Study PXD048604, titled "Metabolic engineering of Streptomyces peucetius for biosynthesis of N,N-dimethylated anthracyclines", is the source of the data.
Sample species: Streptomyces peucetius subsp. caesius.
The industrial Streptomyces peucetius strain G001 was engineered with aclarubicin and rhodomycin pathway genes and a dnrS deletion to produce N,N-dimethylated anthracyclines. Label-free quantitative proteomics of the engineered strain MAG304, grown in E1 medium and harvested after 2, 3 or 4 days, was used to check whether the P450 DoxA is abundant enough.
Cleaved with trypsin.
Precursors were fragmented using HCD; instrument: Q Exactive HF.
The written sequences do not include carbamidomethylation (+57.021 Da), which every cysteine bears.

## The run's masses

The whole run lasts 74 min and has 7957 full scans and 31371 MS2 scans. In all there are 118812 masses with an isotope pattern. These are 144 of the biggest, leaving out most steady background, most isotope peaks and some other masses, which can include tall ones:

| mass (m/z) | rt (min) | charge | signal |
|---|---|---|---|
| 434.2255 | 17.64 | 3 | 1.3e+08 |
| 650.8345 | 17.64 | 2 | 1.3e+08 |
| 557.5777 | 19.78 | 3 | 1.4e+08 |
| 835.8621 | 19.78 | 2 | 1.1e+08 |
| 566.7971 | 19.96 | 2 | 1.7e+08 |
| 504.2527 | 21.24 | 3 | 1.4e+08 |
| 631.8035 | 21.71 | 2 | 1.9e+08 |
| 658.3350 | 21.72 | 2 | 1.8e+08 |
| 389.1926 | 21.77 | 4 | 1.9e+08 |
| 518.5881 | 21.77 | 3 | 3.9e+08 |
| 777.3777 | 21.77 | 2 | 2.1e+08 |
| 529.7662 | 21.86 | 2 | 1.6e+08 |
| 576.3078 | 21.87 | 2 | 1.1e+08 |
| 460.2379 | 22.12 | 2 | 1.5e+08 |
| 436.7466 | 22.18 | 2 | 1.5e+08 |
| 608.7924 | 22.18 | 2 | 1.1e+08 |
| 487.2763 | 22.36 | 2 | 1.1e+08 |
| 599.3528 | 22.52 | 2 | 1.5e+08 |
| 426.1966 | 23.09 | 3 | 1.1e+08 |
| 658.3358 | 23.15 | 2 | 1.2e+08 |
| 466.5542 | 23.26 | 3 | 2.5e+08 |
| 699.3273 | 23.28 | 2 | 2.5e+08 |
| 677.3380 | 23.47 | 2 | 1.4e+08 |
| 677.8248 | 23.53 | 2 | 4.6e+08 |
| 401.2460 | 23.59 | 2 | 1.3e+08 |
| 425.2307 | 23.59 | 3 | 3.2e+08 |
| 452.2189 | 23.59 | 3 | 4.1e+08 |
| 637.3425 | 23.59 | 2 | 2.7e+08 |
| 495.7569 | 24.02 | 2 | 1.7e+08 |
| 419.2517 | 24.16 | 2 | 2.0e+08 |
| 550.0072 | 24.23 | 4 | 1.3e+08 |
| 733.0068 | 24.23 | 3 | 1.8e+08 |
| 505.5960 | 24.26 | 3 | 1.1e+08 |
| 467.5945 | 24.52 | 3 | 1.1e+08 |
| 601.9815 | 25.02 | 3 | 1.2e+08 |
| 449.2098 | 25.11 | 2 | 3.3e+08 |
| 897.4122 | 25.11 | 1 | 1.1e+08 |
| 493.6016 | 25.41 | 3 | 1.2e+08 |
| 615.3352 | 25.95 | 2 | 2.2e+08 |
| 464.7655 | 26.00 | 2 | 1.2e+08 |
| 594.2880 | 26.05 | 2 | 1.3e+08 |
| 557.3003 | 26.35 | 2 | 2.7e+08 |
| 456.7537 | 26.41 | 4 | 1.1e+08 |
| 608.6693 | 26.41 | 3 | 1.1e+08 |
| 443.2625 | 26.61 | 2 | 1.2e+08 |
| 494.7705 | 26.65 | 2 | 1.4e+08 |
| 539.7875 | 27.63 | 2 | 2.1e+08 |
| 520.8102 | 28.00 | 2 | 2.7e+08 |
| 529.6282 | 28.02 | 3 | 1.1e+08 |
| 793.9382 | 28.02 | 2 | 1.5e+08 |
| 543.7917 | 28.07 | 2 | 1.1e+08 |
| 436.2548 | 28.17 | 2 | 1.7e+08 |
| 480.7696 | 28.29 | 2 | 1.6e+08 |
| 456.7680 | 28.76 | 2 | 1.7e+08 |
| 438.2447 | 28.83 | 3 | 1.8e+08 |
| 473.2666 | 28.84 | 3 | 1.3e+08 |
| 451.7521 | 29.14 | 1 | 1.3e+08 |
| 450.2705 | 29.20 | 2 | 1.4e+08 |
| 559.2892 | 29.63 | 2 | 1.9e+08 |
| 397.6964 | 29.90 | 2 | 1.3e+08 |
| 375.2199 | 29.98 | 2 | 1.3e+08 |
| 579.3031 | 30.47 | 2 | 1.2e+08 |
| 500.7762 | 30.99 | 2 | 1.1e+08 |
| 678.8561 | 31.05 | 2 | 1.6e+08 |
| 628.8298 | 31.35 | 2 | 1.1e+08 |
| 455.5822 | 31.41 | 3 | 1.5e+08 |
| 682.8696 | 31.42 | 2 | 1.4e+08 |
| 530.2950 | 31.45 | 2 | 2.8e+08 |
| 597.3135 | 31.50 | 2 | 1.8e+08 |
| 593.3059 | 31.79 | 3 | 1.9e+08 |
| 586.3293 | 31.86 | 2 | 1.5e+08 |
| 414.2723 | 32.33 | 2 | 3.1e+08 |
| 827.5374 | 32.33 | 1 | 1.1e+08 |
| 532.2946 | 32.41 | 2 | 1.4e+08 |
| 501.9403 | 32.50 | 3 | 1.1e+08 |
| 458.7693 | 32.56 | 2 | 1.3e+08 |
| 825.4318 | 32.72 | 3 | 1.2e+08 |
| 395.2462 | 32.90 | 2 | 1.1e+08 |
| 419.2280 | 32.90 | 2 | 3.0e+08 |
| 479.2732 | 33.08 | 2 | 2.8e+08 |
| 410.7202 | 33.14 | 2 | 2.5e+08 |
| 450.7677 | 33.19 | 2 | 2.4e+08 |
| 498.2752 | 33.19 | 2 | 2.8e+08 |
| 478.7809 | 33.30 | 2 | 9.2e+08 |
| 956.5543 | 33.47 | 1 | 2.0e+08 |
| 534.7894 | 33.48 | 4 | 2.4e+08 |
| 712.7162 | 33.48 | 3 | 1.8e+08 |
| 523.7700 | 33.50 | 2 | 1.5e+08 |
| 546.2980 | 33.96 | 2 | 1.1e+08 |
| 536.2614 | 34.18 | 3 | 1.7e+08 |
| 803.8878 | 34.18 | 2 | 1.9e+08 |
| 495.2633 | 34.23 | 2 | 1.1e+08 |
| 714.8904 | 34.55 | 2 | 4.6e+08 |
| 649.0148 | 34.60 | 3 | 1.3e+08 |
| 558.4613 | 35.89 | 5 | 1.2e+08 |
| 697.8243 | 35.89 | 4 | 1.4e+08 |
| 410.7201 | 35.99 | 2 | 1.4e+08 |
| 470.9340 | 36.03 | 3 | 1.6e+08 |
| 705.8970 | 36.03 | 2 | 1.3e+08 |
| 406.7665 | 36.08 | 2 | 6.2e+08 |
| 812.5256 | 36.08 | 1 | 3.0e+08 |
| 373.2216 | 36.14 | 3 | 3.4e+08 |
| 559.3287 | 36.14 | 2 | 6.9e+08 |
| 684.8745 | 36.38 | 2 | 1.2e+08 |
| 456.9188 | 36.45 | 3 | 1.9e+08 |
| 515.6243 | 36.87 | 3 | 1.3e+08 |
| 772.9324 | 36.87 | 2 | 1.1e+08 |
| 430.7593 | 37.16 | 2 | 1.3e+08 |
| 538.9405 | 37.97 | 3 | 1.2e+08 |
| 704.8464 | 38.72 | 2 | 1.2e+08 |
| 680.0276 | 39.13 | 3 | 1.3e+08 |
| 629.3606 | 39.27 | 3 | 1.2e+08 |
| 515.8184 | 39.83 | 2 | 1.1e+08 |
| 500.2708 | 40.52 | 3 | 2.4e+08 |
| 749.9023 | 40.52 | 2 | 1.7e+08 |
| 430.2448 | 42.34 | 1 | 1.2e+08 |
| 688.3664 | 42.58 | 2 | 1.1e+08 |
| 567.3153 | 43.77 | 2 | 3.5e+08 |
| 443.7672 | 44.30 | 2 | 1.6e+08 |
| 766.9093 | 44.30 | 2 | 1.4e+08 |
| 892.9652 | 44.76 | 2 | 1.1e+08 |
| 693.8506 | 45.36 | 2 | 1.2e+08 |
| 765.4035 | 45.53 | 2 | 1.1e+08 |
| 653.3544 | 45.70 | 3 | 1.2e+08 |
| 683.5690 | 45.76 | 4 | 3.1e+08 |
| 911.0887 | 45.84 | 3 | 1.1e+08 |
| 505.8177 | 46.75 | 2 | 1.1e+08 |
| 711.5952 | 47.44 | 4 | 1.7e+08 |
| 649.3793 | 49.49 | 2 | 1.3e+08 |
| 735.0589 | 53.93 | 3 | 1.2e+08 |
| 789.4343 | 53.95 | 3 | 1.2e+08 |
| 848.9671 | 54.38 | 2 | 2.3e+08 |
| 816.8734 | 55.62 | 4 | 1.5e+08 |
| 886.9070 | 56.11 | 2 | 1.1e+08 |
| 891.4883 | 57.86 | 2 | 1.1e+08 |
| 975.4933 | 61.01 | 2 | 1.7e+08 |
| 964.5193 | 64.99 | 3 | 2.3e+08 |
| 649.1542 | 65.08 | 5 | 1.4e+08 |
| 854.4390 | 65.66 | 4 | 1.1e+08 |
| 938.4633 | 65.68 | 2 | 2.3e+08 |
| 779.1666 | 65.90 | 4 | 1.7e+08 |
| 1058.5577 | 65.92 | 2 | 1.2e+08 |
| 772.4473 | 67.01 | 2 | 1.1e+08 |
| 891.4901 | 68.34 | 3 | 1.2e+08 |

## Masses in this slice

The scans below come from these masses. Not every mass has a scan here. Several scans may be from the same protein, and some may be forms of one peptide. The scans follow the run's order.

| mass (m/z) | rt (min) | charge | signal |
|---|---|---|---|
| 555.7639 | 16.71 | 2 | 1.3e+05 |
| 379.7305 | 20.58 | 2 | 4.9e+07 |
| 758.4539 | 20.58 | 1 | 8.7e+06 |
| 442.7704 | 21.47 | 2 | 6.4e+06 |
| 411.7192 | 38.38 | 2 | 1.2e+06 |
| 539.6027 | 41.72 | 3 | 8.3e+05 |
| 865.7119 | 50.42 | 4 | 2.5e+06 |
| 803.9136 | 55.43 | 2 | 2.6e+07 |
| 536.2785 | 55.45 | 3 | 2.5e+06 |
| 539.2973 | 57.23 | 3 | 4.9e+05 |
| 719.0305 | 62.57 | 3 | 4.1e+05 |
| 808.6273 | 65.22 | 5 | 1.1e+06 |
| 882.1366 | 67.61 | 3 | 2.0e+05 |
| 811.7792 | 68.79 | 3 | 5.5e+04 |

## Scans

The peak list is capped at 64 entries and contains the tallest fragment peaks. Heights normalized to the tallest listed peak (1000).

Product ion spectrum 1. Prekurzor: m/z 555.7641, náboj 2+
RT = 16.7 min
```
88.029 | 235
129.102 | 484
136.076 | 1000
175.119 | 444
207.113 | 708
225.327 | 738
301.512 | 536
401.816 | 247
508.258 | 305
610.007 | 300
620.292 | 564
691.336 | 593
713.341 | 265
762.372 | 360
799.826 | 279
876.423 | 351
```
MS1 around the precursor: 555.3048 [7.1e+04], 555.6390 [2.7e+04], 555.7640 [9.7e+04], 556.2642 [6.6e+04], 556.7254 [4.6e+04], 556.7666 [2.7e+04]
Top hit: AYNAATESQR
Confidence in the match: 99%
From: Large ribosomal subunit protein uL11 (rplK, A0ABY6I9Y7)
Peak assignments:
```
88.029 | 235 ?
129.102 | 484 ?
136.076 | 1000 imm(Y)
175.119 | 444 y1+
207.113 | 708 a2+
225.327 | 738 ?
301.512 | 536 ?
401.816 | 247 ?
508.258 | 305 ?
610.007 | 300 ?
620.292 | 564 ?
691.336 | 593 y6+
713.341 | 265 ?
762.372 | 360 y7+
799.826 | 279 ?
876.423 | 351 y8+
```

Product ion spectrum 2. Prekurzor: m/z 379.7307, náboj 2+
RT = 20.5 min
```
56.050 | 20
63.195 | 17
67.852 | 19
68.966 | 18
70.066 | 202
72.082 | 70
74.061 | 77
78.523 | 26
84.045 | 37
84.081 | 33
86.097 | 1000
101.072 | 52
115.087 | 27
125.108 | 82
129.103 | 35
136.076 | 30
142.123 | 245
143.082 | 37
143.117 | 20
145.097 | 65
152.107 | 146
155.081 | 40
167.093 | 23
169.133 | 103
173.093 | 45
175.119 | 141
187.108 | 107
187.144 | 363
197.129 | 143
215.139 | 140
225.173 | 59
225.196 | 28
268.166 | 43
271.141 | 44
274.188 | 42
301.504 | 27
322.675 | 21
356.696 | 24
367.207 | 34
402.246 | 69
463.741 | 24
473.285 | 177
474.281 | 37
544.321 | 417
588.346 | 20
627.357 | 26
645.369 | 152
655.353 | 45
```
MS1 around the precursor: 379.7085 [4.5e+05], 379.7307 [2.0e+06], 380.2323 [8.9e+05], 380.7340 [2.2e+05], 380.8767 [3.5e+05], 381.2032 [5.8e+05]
Top hit: LTAAQVR
Confidence in the match: 99%
From: Large ribosomal subunit protein uL11 (rplK, A0ABY6I9Y7)
Peak assignments:
```
56.050 | 20 ?
63.195 | 17 ?
67.852 | 19 ?
68.966 | 18 ?
70.066 | 202 ?
72.082 | 70 imm(V)
74.061 | 77 imm(T)
78.523 | 26 ?
84.045 | 37 imm(Q-NH3)
84.081 | 33 ?
86.097 | 1000 imm(L/I)
101.072 | 52 imm(Q)
115.087 | 27 internal AA-CO
125.108 | 82 ?
129.103 | 35 ?
136.076 | 30 ?
142.123 | 245 ?
143.082 | 37 internal AA
143.117 | 20 ?
145.097 | 65 internal TA-CO
152.107 | 146 ?
155.081 | 40 internal TA-H2O
167.093 | 23 ?
169.133 | 103 ?
173.093 | 45 internal TA
175.119 | 141 y1+
187.108 | 107 ?
187.144 | 363 a2+
197.129 | 143 b2-H2O+
215.139 | 140 b2+
225.173 | 59 ?
225.196 | 28 ?
268.166 | 43 b3-H2O+
271.141 | 44 internal AAQ
274.188 | 42 y2+
301.504 | 27 ?
322.675 | 21 ?
356.696 | 24 ?
367.207 | 34 ?
402.246 | 69 y3+
463.741 | 24 ?
473.285 | 177 y4+
474.281 | 37 ?
544.321 | 417 y5+
588.346 | 20 ?
627.357 | 26 y6-H2O+
645.369 | 152 y6+
655.353 | 45 ?
```

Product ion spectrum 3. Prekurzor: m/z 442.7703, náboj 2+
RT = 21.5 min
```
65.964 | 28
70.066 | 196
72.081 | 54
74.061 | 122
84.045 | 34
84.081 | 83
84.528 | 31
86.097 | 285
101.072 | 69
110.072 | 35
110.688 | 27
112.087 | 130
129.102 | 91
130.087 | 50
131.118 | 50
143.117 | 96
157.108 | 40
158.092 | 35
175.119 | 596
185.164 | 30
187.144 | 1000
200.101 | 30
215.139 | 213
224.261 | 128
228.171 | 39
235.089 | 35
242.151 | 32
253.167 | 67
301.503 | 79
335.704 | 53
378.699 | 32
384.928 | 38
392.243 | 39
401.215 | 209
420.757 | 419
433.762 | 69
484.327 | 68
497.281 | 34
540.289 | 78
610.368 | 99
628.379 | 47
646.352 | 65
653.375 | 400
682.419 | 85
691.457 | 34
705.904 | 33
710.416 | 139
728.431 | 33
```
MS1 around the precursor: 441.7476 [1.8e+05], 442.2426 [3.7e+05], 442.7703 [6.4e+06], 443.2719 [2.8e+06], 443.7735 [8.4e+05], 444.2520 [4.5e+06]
Top hit: TILRPER
Confidence in the match: 40%
Other candidates: TLLRPER, 5%; another sequence or form, 55%
I/L variants: identical fragment masses.
Peak assignments, assuming the first:
```
65.964 | 28 ?
70.066 | 196 imm(P)
72.081 | 54 ?
74.061 | 122 a1+
84.045 | 34 imm(E-H2O)
84.081 | 83 ?
84.528 | 31 ?
86.097 | 285 imm(L/I)
101.072 | 69 ?
110.072 | 35 ?
110.688 | 27 ?
112.087 | 130 imm(R-NH3)
129.102 | 91 ?
130.087 | 50 ?
131.118 | 50 ?
143.117 | 96 ?
157.108 | 40 y1-H2O+
158.092 | 35 y1-NH3+
175.119 | 596 y1+
185.164 | 30 ?
187.144 | 1000 a2+
200.101 | 30 ?
215.139 | 213 b2+
224.261 | 128 ?
228.171 | 39 ?
235.089 | 35 ?
242.151 | 32 ?
253.167 | 67 ?
301.503 | 79 ?
335.704 | 53 y5++
378.699 | 32 ?
384.928 | 38 ?
392.243 | 39 y6++
401.215 | 209 y3+
420.757 | 419 ?
433.762 | 69 parent-H2O++
484.327 | 68 b4+
497.281 | 34 ?
540.289 | 78 y4-NH3+
610.368 | 99 ?
628.379 | 47 ?
646.352 | 65 ?
653.375 | 400 y5-NH3+
682.419 | 85 ?
691.457 | 34 ?
705.904 | 33 ?
710.416 | 139 b6+
728.431 | 33 ?
```

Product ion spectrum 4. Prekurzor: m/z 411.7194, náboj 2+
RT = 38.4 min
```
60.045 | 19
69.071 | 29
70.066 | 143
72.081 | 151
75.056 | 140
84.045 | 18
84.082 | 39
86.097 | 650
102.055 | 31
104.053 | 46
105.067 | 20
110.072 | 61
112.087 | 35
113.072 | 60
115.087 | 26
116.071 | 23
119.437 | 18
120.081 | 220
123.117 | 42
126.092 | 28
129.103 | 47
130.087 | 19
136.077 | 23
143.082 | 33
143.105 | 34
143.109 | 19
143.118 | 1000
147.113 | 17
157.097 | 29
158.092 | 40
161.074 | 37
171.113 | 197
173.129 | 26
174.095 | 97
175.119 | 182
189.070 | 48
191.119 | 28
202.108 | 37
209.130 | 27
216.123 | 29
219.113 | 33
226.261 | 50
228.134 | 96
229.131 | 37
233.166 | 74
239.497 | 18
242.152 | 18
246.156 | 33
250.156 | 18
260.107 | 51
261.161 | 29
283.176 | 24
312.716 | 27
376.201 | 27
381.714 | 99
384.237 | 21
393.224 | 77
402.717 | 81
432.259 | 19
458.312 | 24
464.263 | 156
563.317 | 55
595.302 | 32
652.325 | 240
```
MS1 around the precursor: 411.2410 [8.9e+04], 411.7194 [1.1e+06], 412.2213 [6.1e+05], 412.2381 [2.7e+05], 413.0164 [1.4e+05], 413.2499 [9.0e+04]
Top hit: GIGMAFAR
Confidence in the match: 99%
Peak assignments:
```
60.045 | 19 ?
69.071 | 29 ?
70.066 | 143 ?
72.081 | 151 ?
75.056 | 140 ?
84.045 | 18 ?
84.082 | 39 ?
86.097 | 650 imm(L/I)
102.055 | 31 ?
104.053 | 46 imm(M)
105.067 | 20 ?
110.072 | 61 ?
112.087 | 35 imm(R-NH3)
113.072 | 60 ?
115.087 | 26 ?
116.071 | 23 ?
119.437 | 18 ?
120.081 | 220 imm(F)
123.117 | 42 ?
126.092 | 28 ?
129.103 | 47 ?
130.087 | 19 ?
136.077 | 23 ?
143.082 | 33 ?
143.105 | 34 ?
143.109 | 19 ?
143.118 | 1000 a2+
147.113 | 17 ?
157.097 | 29 ?
158.092 | 40 y1-NH3+
161.074 | 37 internal GM-CO
171.113 | 197 b2+
173.129 | 26 ?
174.095 | 97 ?
175.119 | 182 y1+
189.070 | 48 internal GM
191.119 | 28 internal AF-CO
202.108 | 37 ?
209.130 | 27 ?
216.123 | 29 ?
219.113 | 33 internal AF
226.261 | 50 ?
228.134 | 96 b3+
229.131 | 37 y2-NH3+
233.166 | 74 ?
239.497 | 18 ?
242.152 | 18 ?
246.156 | 33 y2+
250.156 | 18 ?
260.107 | 51 internal GMA
261.161 | 29 ?
283.176 | 24 ?
312.716 | 27 ?
376.201 | 27 y3-NH3+
381.714 | 99 ?
384.237 | 21 ?
393.224 | 77 y3+
402.717 | 81 parent-H2O++
432.259 | 19 ?
458.312 | 24 ?
464.263 | 156 y4+
563.317 | 55 ?
595.302 | 32 y5+
652.325 | 240 y6+
```

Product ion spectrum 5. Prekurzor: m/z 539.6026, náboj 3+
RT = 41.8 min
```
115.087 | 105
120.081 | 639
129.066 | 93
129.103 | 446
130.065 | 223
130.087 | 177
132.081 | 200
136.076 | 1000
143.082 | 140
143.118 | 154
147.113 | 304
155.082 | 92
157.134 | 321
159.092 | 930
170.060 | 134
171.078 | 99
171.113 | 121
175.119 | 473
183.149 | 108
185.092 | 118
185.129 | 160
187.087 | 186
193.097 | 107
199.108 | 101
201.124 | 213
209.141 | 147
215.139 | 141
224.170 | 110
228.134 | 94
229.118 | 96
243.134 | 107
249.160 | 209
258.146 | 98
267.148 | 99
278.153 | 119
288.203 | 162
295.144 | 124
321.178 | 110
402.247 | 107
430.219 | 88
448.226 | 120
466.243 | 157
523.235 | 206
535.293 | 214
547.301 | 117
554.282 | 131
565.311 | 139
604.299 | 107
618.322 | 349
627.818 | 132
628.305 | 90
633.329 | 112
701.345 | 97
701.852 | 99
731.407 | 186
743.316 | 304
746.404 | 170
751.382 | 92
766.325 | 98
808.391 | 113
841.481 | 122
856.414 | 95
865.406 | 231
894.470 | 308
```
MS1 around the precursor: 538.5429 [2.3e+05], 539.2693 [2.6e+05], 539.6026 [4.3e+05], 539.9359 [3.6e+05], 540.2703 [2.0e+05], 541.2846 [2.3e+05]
Top hit: GGHTLVWGGSESGLMK selected as M+1
Confidence in the match: 90%
From: Cytokinin riboside 5'-monophosphate phosphoribohydrolase (OGH68_25930, A0ABY6IC32)
Peak assignments:
```
115.087 | 105 ?
120.081 | 639 ?
129.066 | 93 ?
129.103 | 446 y1-H2O+
130.065 | 223 ?
130.087 | 177 y1-NH3+
132.081 | 200 ?
136.076 | 1000 ?
143.082 | 140 ?
143.118 | 154 ?
147.113 | 304 y1+
155.082 | 92 ?
157.134 | 321 ?
159.092 | 930 imm(W)
170.060 | 134 ?
171.078 | 99 ?
171.113 | 121 ?
175.119 | 473 ?
183.149 | 108 ?
185.092 | 118 ?
185.129 | 160 ?
187.087 | 186 ?
193.097 | 107 ?
199.108 | 101 ?
201.124 | 213 ?
209.141 | 147 ?
215.139 | 141 ?
224.170 | 110 ?
228.134 | 94 ?
229.118 | 96 ?
243.134 | 107 ?
249.160 | 209 ?
258.146 | 98 internal SGL
267.148 | 99 ?
278.153 | 119 y2+
288.203 | 162 ?
295.144 | 124 ?
321.178 | 110 ?
402.247 | 107 ?
430.219 | 88 ?
448.226 | 120 b5-H2O+
466.243 | 157 b5+
523.235 | 206 ?
535.293 | 214 y5+
547.301 | 117 b6-H2O+
554.282 | 131 ?
565.311 | 139 b6+
604.299 | 107 ?
618.322 | 349 ?
627.818 | 132 ?
628.305 | 90 ?
633.329 | 112 ?
701.345 | 97 ?
701.852 | 99 ?
731.407 | 186 ?
743.316 | 304 ?
746.404 | 170 ?
751.382 | 92 b7+
766.325 | 98 ?
808.391 | 113 y8+
841.481 | 122 ?
856.414 | 95 ?
865.406 | 231 y9+
894.470 | 308 ?
```

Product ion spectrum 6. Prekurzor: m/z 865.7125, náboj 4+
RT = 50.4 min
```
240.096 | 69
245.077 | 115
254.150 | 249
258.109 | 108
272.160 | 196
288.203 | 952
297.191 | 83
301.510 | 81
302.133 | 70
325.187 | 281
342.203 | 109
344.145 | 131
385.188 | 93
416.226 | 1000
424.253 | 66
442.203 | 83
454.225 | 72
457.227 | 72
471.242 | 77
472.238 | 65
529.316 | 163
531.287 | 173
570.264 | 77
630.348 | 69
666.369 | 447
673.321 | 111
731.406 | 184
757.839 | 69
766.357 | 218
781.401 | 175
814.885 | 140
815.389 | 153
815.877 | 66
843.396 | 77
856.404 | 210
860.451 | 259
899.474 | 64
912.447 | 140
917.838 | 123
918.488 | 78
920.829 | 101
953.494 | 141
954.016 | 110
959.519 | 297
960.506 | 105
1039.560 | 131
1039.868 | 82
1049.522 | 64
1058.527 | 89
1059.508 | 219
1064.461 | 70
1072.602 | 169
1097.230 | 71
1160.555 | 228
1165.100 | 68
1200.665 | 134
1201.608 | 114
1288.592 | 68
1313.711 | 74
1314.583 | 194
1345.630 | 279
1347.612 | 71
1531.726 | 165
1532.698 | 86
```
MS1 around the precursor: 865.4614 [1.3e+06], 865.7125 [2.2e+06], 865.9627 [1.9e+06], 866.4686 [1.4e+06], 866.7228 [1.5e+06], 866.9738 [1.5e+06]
Top hit: GLTAEQVVELQEKKPENDHLQLVETVGADIR selected as M+1
Confidence in the match: 90%
Peak assignments:
```
240.096 | 69 ?
245.077 | 115 ?
254.150 | 249 b3-H2O+
258.109 | 108 ?
272.160 | 196 b3+
288.203 | 952 y2+
297.191 | 83 ?
301.510 | 81 ?
302.133 | 70 internal TAE
325.187 | 281 b4-H2O+
342.203 | 109 internal VEL
344.145 | 131 ?
385.188 | 93 ?
416.226 | 1000 ?
424.253 | 66 ?
442.203 | 83 ?
454.225 | 72 b5-H2O+
457.227 | 72 ?
471.242 | 77 ?
472.238 | 65 b5+
529.316 | 163 ?
531.287 | 173 y5+
570.264 | 77 ?
630.348 | 69 y6+
666.369 | 447 ?
673.321 | 111 ?
731.406 | 184 y7+
757.839 | 69 ?
766.357 | 218 ?
781.401 | 175 b8-NH3+
814.885 | 140 ?
815.389 | 153 ?
815.877 | 66 ?
843.396 | 77 ?
856.404 | 210 ?
860.451 | 259 y8+
899.474 | 64 ?
912.447 | 140 ?
917.838 | 123 ?
918.488 | 78 ?
920.829 | 101 y24+++
953.494 | 141 y17++
954.016 | 110 ?
959.519 | 297 y9+
960.506 | 105 ?
1039.560 | 131 y27+++
1039.868 | 82 ?
1049.522 | 64 ?
1058.527 | 89 ?
1059.508 | 219 ?
1064.461 | 70 ?
1072.602 | 169 y10+
1097.230 | 71 ?
1160.555 | 228 ?
1165.100 | 68 ?
1200.665 | 134 y11+
1201.608 | 114 y21-NH3++
1288.592 | 68 ?
1313.711 | 74 ?
1314.583 | 194 ?
1345.630 | 279 ?
1347.612 | 71 ?
1531.726 | 165 ?
1532.698 | 86 ?
```

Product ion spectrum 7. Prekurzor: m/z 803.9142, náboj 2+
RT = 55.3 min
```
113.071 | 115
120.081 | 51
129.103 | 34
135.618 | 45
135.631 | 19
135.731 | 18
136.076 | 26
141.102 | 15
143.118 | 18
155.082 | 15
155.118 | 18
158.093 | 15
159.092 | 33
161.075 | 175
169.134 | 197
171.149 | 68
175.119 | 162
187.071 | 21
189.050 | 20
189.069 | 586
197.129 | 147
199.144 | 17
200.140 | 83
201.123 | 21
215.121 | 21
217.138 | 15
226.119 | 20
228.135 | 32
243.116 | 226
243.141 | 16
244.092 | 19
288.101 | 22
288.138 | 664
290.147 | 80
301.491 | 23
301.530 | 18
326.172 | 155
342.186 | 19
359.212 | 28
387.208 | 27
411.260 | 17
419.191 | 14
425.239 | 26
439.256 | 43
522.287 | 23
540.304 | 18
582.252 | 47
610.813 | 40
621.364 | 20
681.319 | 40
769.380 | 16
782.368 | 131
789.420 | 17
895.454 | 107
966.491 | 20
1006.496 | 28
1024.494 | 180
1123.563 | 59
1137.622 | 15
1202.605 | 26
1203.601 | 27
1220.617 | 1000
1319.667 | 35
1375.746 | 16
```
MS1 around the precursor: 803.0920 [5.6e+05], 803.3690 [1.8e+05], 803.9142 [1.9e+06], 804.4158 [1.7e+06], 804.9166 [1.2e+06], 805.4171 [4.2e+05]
Top hit: GMVVPVEITVYEDR
Confidence in the match: 99%
From: Large ribosomal subunit protein uL11 (rplK, A0ABY6I9Y7)
Peak assignments:
```
113.071 | 115 ?
120.081 | 51 ?
129.103 | 34 ?
135.618 | 45 ?
135.631 | 19 ?
135.731 | 18 ?
136.076 | 26 imm(Y)
141.102 | 15 ?
143.118 | 18 ?
155.082 | 15 ?
155.118 | 18 ?
158.093 | 15 y1-NH3+
159.092 | 33 ?
161.075 | 175 a2+
169.134 | 197 internal VP-CO
171.149 | 68 internal VV-CO
175.119 | 162 y1+
187.071 | 21 ?
189.050 | 20 ?
189.069 | 586 b2+
197.129 | 147 internal VP
199.144 | 17 internal VV
200.140 | 83 ?
201.123 | 21 internal TV
215.121 | 21 ?
217.138 | 15 ?
226.119 | 20 ?
228.135 | 32 ?
243.116 | 226 ?
243.141 | 16 ?
244.092 | 19 ?
288.101 | 22 ?
288.138 | 664 b3+
290.147 | 80 y2+
301.491 | 23 ?
301.530 | 18 ?
326.172 | 155 internal PVE
342.186 | 19 ?
359.212 | 28 a4+
387.208 | 27 b4+
411.260 | 17 ?
419.191 | 14 y3+
425.239 | 26 internal VPVE
439.256 | 43 internal PVEI
522.287 | 23 ?
540.304 | 18 internal PVEIT
582.252 | 47 y4+
610.813 | 40 y10++
621.364 | 20 ?
681.319 | 40 y5+
769.380 | 16 ?
782.368 | 131 y6+
789.420 | 17 ?
895.454 | 107 y7+
966.491 | 20 ?
1006.496 | 28 ?
1024.494 | 180 y8+
1123.563 | 59 y9+
1137.622 | 15 ?
1202.605 | 26 y10-H2O+
1203.601 | 27 y10-NH3+
1220.617 | 1000 y10+
1319.667 | 35 ?
1375.746 | 16 ?
```

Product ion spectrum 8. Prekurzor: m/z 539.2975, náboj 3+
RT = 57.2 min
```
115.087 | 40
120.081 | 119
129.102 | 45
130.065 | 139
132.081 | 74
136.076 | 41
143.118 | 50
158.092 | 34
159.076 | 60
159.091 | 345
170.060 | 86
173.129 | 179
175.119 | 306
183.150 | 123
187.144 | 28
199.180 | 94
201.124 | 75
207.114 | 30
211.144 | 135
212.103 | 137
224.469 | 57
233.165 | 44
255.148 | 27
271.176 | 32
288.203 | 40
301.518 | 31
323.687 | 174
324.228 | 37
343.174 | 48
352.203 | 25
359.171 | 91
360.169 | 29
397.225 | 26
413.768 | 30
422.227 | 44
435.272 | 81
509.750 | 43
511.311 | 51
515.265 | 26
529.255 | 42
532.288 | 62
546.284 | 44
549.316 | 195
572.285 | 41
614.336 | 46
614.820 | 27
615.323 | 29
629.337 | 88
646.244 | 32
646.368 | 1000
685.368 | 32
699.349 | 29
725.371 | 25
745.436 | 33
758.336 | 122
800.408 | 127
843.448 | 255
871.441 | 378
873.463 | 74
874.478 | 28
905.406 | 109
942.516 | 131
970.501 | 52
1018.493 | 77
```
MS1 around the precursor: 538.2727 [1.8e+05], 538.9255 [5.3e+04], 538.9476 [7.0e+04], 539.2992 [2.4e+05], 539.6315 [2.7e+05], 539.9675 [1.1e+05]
Top hit: ADRWLTGAVPNFLR
Confidence in the match: 99%
Peak assignments:
```
115.087 | 40 ?
120.081 | 119 imm(F)
129.102 | 45 ?
130.065 | 139 ?
132.081 | 74 ?
136.076 | 41 ?
143.118 | 50 ?
158.092 | 34 y1-NH3+
159.076 | 60 a2+
159.091 | 345 imm(W)
170.060 | 86 ?
173.129 | 179 ?
175.119 | 306 y1+
183.150 | 123 ?
187.144 | 28 ?
199.180 | 94 ?
201.124 | 75 ?
207.114 | 30 ?
211.144 | 135 ?
212.103 | 137 internal PN
224.469 | 57 ?
233.165 | 44 ?
255.148 | 27 ?
271.176 | 32 y2-NH3+
288.203 | 40 y2+
301.518 | 31 ?
323.687 | 174 y5++
324.228 | 37 ?
343.174 | 48 b3+
352.203 | 25 ?
359.171 | 91 internal PNF
360.169 | 29 ?
397.225 | 26 ?
413.768 | 30 ?
422.227 | 44 ?
435.272 | 81 y3+
509.750 | 43 ?
511.311 | 51 ?
515.265 | 26 ?
529.255 | 42 b4+
532.288 | 62 y4-NH3+
546.284 | 44 ?
549.316 | 195 y4+
572.285 | 41 ?
614.336 | 46 ?
614.820 | 27 ?
615.323 | 29 ?
629.337 | 88 y5-NH3+
646.244 | 32 ?
646.368 | 1000 y5+
685.368 | 32 ?
699.349 | 29 ?
725.371 | 25 b6-H2O+
745.436 | 33 y6+
758.336 | 122 ?
800.408 | 127 b7+
843.448 | 255 a8+
871.441 | 378 b8+
873.463 | 74 ?
874.478 | 28 ?
905.406 | 109 ?
942.516 | 131 a9+
970.501 | 52 b9+
1018.493 | 77 ?
```

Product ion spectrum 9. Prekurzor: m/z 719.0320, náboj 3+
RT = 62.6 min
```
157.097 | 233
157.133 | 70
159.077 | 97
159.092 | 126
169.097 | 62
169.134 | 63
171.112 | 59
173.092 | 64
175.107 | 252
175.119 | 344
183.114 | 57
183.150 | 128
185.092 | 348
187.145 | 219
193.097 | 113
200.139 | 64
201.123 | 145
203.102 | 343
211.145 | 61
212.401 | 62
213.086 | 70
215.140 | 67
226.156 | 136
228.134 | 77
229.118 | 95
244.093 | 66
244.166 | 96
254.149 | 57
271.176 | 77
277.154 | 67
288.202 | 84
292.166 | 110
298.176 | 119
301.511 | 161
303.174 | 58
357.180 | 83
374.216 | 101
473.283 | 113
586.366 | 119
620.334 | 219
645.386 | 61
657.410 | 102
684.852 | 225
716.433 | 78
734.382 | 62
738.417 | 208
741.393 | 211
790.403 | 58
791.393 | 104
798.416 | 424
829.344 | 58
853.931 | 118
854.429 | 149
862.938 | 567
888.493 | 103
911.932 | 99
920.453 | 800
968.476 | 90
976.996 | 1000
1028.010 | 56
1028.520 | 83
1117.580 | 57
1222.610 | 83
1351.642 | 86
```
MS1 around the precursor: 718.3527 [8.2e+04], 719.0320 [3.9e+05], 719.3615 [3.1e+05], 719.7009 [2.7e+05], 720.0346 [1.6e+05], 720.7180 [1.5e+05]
Top hit: TTLDENLEMVRDTVSYLR
Confidence in the match: 99%
Peak assignments:
```
157.097 | 233 ?
157.133 | 70 ?
159.077 | 97 ?
159.092 | 126 ?
169.097 | 62 ?
169.134 | 63 ?
171.112 | 59 ?
173.092 | 64 ?
175.107 | 252 a2+
175.119 | 344 y1+
183.114 | 57 internal TV-H2O
183.150 | 128 ?
185.092 | 348 b2-H2O+
187.145 | 219 internal TL-CO
193.097 | 113 ?
200.139 | 64 internal NL-CO
201.123 | 145 internal TV
203.102 | 343 b2+
211.145 | 61 ?
212.401 | 62 ?
213.086 | 70 ?
215.140 | 67 internal TL
226.156 | 136 ?
228.134 | 77 internal NL
229.118 | 95 internal LD
244.093 | 66 internal EN
244.166 | 96 ?
254.149 | 57 ?
271.176 | 77 y2-NH3+
277.154 | 67 internal YL
288.202 | 84 y2+
292.166 | 110 ?
298.176 | 119 b3-H2O+
301.511 | 161 ?
303.174 | 58 ?
357.180 | 83 internal ENL
374.216 | 101 ?
473.283 | 113 ?
586.366 | 119 ?
620.334 | 219 y10++
645.386 | 61 ?
657.410 | 102 ?
684.852 | 225 y11++
716.433 | 78 ?
734.382 | 62 ?
738.417 | 208 y6+
741.393 | 211 y12++
790.403 | 58 ?
791.393 | 104 ?
798.416 | 424 y13++
829.344 | 58 ?
853.931 | 118 y14-H2O++
854.429 | 149 y14-NH3++
862.938 | 567 y14++
888.493 | 103 ?
911.932 | 99 y15-NH3++
920.453 | 800 y15++
968.476 | 90 y16-NH3++
976.996 | 1000 y16++
1028.010 | 56 ?
1028.520 | 83 ?
1117.580 | 57 ?
1222.610 | 83 ?
1351.642 | 86 ?
```

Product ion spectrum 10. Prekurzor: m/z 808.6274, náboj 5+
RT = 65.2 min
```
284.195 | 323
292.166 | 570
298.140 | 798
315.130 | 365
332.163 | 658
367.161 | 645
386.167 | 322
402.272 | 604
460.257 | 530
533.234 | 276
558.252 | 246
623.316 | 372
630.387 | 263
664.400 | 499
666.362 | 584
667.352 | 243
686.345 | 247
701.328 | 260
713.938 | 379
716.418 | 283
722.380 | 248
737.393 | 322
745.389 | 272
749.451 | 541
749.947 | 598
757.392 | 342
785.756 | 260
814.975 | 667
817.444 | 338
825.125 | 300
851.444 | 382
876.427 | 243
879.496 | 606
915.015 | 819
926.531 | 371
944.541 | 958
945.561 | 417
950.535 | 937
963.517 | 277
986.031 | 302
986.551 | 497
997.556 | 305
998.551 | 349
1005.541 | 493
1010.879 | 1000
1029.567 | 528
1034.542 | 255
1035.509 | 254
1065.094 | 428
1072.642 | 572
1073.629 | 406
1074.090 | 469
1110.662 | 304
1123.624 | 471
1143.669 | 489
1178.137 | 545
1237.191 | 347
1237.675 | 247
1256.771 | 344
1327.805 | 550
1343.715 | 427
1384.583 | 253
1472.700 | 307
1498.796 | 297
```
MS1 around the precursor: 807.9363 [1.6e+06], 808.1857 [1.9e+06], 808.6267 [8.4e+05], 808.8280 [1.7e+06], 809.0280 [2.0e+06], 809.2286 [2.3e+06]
Top hit: IVAGEQFMSVYKPYAPEASAAAEMAVALAKGEKLDAIAK
Confidence in the match: 99%
Peak assignments:
```
284.195 | 323 b3+
292.166 | 570 internal YK
298.140 | 798 internal APE
315.130 | 365 internal GEQ
332.163 | 658 internal PYA
367.161 | 645 ?
386.167 | 322 internal AGEQ
402.272 | 604 y4+
460.257 | 530 internal KPYA
533.234 | 276 ?
558.252 | 246 ?
623.316 | 372 ?
630.387 | 263 y6+
664.400 | 499 y13++
666.362 | 584 ?
667.352 | 243 ?
686.345 | 247 ?
701.328 | 260 ?
713.938 | 379 y14++
716.418 | 283 ?
722.380 | 248 ?
737.393 | 322 ?
745.389 | 272 b7+
749.451 | 541 y15++
749.947 | 598 y15++ isotope
757.392 | 342 ?
785.756 | 260 y24+++
814.975 | 667 y16++
817.444 | 338 ?
825.125 | 300 ?
851.444 | 382 ?
876.427 | 243 b8+
879.496 | 606 y17++
915.015 | 819 y18++
926.531 | 371 y9-H2O+
944.541 | 958 y9+
945.561 | 417 ?
950.535 | 937 y19++
963.517 | 277 ?
986.031 | 302 ?
986.551 | 497 ?
997.556 | 305 ?
998.551 | 349 ?
1005.541 | 493 ?
1010.879 | 1000 ?
1029.567 | 528 y21++
1034.542 | 255 ?
1035.509 | 254 ?
1065.094 | 428 y22++
1072.642 | 572 y10+
1073.629 | 406 ?
1074.090 | 469 ?
1110.662 | 304 ?
1123.624 | 471 ?
1143.669 | 489 y11+
1178.137 | 545 y24++
1237.191 | 347 ?
1237.675 | 247 ?
1256.771 | 344 y12+
1327.805 | 550 y13+
1343.715 | 427 y27++
1384.583 | 253 ?
1472.700 | 307 ?
1498.796 | 297 ?
```

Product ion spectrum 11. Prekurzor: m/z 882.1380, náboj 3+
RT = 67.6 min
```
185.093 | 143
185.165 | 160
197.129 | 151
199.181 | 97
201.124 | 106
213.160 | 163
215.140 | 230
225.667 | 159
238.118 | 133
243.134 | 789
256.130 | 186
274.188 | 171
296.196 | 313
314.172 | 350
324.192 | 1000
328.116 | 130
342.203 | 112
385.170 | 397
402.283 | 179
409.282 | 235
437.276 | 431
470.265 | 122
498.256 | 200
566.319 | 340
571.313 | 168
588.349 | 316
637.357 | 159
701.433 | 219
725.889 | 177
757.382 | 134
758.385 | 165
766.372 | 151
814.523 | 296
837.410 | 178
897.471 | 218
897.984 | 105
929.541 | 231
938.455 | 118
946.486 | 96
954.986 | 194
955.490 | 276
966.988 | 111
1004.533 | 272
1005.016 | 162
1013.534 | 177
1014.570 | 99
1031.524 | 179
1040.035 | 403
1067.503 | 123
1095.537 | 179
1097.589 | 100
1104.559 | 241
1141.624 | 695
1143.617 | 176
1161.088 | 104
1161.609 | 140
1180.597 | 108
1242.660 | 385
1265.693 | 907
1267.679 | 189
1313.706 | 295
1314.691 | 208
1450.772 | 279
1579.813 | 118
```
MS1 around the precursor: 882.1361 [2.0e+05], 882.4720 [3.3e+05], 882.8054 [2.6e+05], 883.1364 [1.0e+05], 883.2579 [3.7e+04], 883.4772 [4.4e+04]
Top hit: [-17.0265]-QLVLEAVDTLEHATPDDILGEVRK
Confidence in the match: 99%
From: Transcriptional repressor (OGH68_16845, A0ABY6IAJ9)
Peak assignments:
```
185.093 | 143 ?
185.165 | 160 internal LV-CO
197.129 | 151 a2+
199.181 | 97 ?
201.124 | 106 ?
213.160 | 163 internal LV
215.140 | 230 internal TL
225.667 | 159 ?
238.118 | 133 ?
243.134 | 789 internal LE
256.130 | 186 ?
274.188 | 171 ?
296.196 | 313 a3+
314.172 | 350 internal LEA
324.192 | 1000 b3+
328.116 | 130 internal PDD
342.203 | 112 internal VLE
385.170 | 397 internal ATPD
402.283 | 179 y3+
409.282 | 235 a4+
437.276 | 431 b4+
470.265 | 122 ?
498.256 | 200 ?
566.319 | 340 b5+
571.313 | 168 y10++
588.349 | 316 y5+
637.357 | 159 b6+
701.433 | 219 y6+
725.889 | 177 y13++
757.382 | 134 ?
758.385 | 165 ?
766.372 | 151 ?
814.523 | 296 y7+
837.410 | 178 ?
897.471 | 218 y16++
897.984 | 105 ?
929.541 | 231 y8+
938.455 | 118 ?
946.486 | 96 y17-NH3++
954.986 | 194 y17++
955.490 | 276 y17++ isotope
966.988 | 111 ?
1004.533 | 272 y18++
1005.016 | 162 ?
1013.534 | 177 ?
1014.570 | 99 ?
1031.524 | 179 y19-NH3++
1040.035 | 403 y19++
1067.503 | 123 ?
1095.537 | 179 ?
1097.589 | 100 ?
1104.559 | 241 y20++
1141.624 | 695 y10+
1143.617 | 176 ?
1161.088 | 104 y21++
1161.609 | 140 ?
1180.597 | 108 ?
1242.660 | 385 y11+
1265.693 | 907 ?
1267.679 | 189 ?
1313.706 | 295 y12+
1314.691 | 208 ?
1450.772 | 279 y13+
1579.813 | 118 y14+
```

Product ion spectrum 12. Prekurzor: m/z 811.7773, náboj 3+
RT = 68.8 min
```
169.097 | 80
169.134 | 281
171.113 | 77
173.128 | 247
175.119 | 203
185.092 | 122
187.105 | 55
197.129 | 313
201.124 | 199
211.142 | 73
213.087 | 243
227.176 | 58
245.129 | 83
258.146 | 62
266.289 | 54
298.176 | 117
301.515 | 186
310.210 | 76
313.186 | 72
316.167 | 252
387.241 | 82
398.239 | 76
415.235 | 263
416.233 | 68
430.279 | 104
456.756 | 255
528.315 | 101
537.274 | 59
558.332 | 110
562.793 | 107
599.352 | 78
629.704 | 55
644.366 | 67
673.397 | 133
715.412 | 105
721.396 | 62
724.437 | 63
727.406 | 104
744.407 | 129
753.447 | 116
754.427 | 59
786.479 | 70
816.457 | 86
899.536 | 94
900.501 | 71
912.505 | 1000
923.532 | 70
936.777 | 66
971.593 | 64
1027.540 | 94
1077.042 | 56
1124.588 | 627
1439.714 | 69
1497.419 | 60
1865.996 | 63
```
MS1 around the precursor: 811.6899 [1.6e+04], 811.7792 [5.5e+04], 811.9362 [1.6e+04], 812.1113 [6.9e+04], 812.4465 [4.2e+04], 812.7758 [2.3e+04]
Top hit: SLPVPFAVLAGAWPDPAWQAALR
Confidence in the match: 90%
Peak assignments:
```
169.097 | 80 internal PA
169.134 | 281 internal PV-CO
171.113 | 77 internal AV
173.128 | 247 a2+
175.119 | 203 y1+
185.092 | 122 internal PD-CO
187.105 | 55 ?
197.129 | 313 internal PV
201.124 | 199 b2+
211.142 | 73 ?
213.087 | 243 internal PD
227.176 | 58 ?
245.129 | 83 internal PF
258.146 | 62 ?
266.289 | 54 ?
298.176 | 117 b3+
301.515 | 186 ?
310.210 | 76 ?
313.186 | 72 internal LAGA
316.167 | 252 internal PFA
387.241 | 82 ?
398.239 | 76 ?
415.235 | 263 internal VPFA
416.233 | 68 ?
430.279 | 104 y4+
456.756 | 255 y8++
528.315 | 101 internal PFAVL
537.274 | 59 ?
558.332 | 110 y5+
562.793 | 107 y10++
599.352 | 78 internal PFAVLA
629.704 | 55 ?
644.366 | 67 ?
673.397 | 133 ?
715.412 | 105 ?
721.396 | 62 ?
724.437 | 63 ?
727.406 | 104 ?
744.407 | 129 y6+
753.447 | 116 ?
754.427 | 59 ?
786.479 | 70 ?
816.457 | 86 ?
899.536 | 94 ?
900.501 | 71 ?
912.505 | 1000 y8+
923.532 | 70 ?
936.777 | 66 ?
971.593 | 64 ?
1027.540 | 94 y9+
1077.042 | 56 ?
1124.588 | 627 y10+
1439.714 | 69 ?
1497.419 | 60 ?
1865.996 | 63 ?
```

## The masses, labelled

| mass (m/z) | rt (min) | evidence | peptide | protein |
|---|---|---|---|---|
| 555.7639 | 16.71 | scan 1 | AYNAATESQR | rplK |
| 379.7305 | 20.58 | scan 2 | LTAAQVR | rplK |
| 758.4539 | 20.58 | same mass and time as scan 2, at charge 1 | LTAAQVR | rplK |
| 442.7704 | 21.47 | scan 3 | TILRPER (only a guess) | - |
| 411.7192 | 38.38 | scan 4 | GIGMAFAR | - |
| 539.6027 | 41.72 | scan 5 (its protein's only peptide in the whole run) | GGHTLVWGGSESGLMK selected as M+1 | Cytokinin riboside 5'-monophosphate phosphoribohydrolase (A0ABY6IC32) (rests on one peptide) |
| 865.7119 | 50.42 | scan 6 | GLTAEQVVELQEKKPENDHLQLVETVGADIR selected as M+1 | - |
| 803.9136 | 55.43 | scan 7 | GMVVPVEITVYEDR | rplK |
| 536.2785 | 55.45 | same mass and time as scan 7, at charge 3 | GMVVPVEITVYEDR | rplK |
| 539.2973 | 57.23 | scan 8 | ADRWLTGAVPNFLR | - |
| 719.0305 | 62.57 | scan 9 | TTLDENLEMVRDTVSYLR | - |
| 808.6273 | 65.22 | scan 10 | IVAGEQFMSVYKPYAPEASAAAEMAVALAKGEKLDAIAK | - |
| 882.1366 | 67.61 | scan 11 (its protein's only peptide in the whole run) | [-17.0265]-QLVLEAVDTLEHATPDDILGEVRK | Transcriptional repressor (A0ABY6IAJ9) (rests on one peptide) |
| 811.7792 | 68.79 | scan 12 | SLPVPFAVLAGAWPDPAWQAALR | - |

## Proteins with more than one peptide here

- Scans 1, 2 and 7: 3 peptides of Large ribosomal subunit protein uL11 (rplK, A0ABY6I9Y7). These scans cover residues 44-67 and 103-109 of its 144 residues.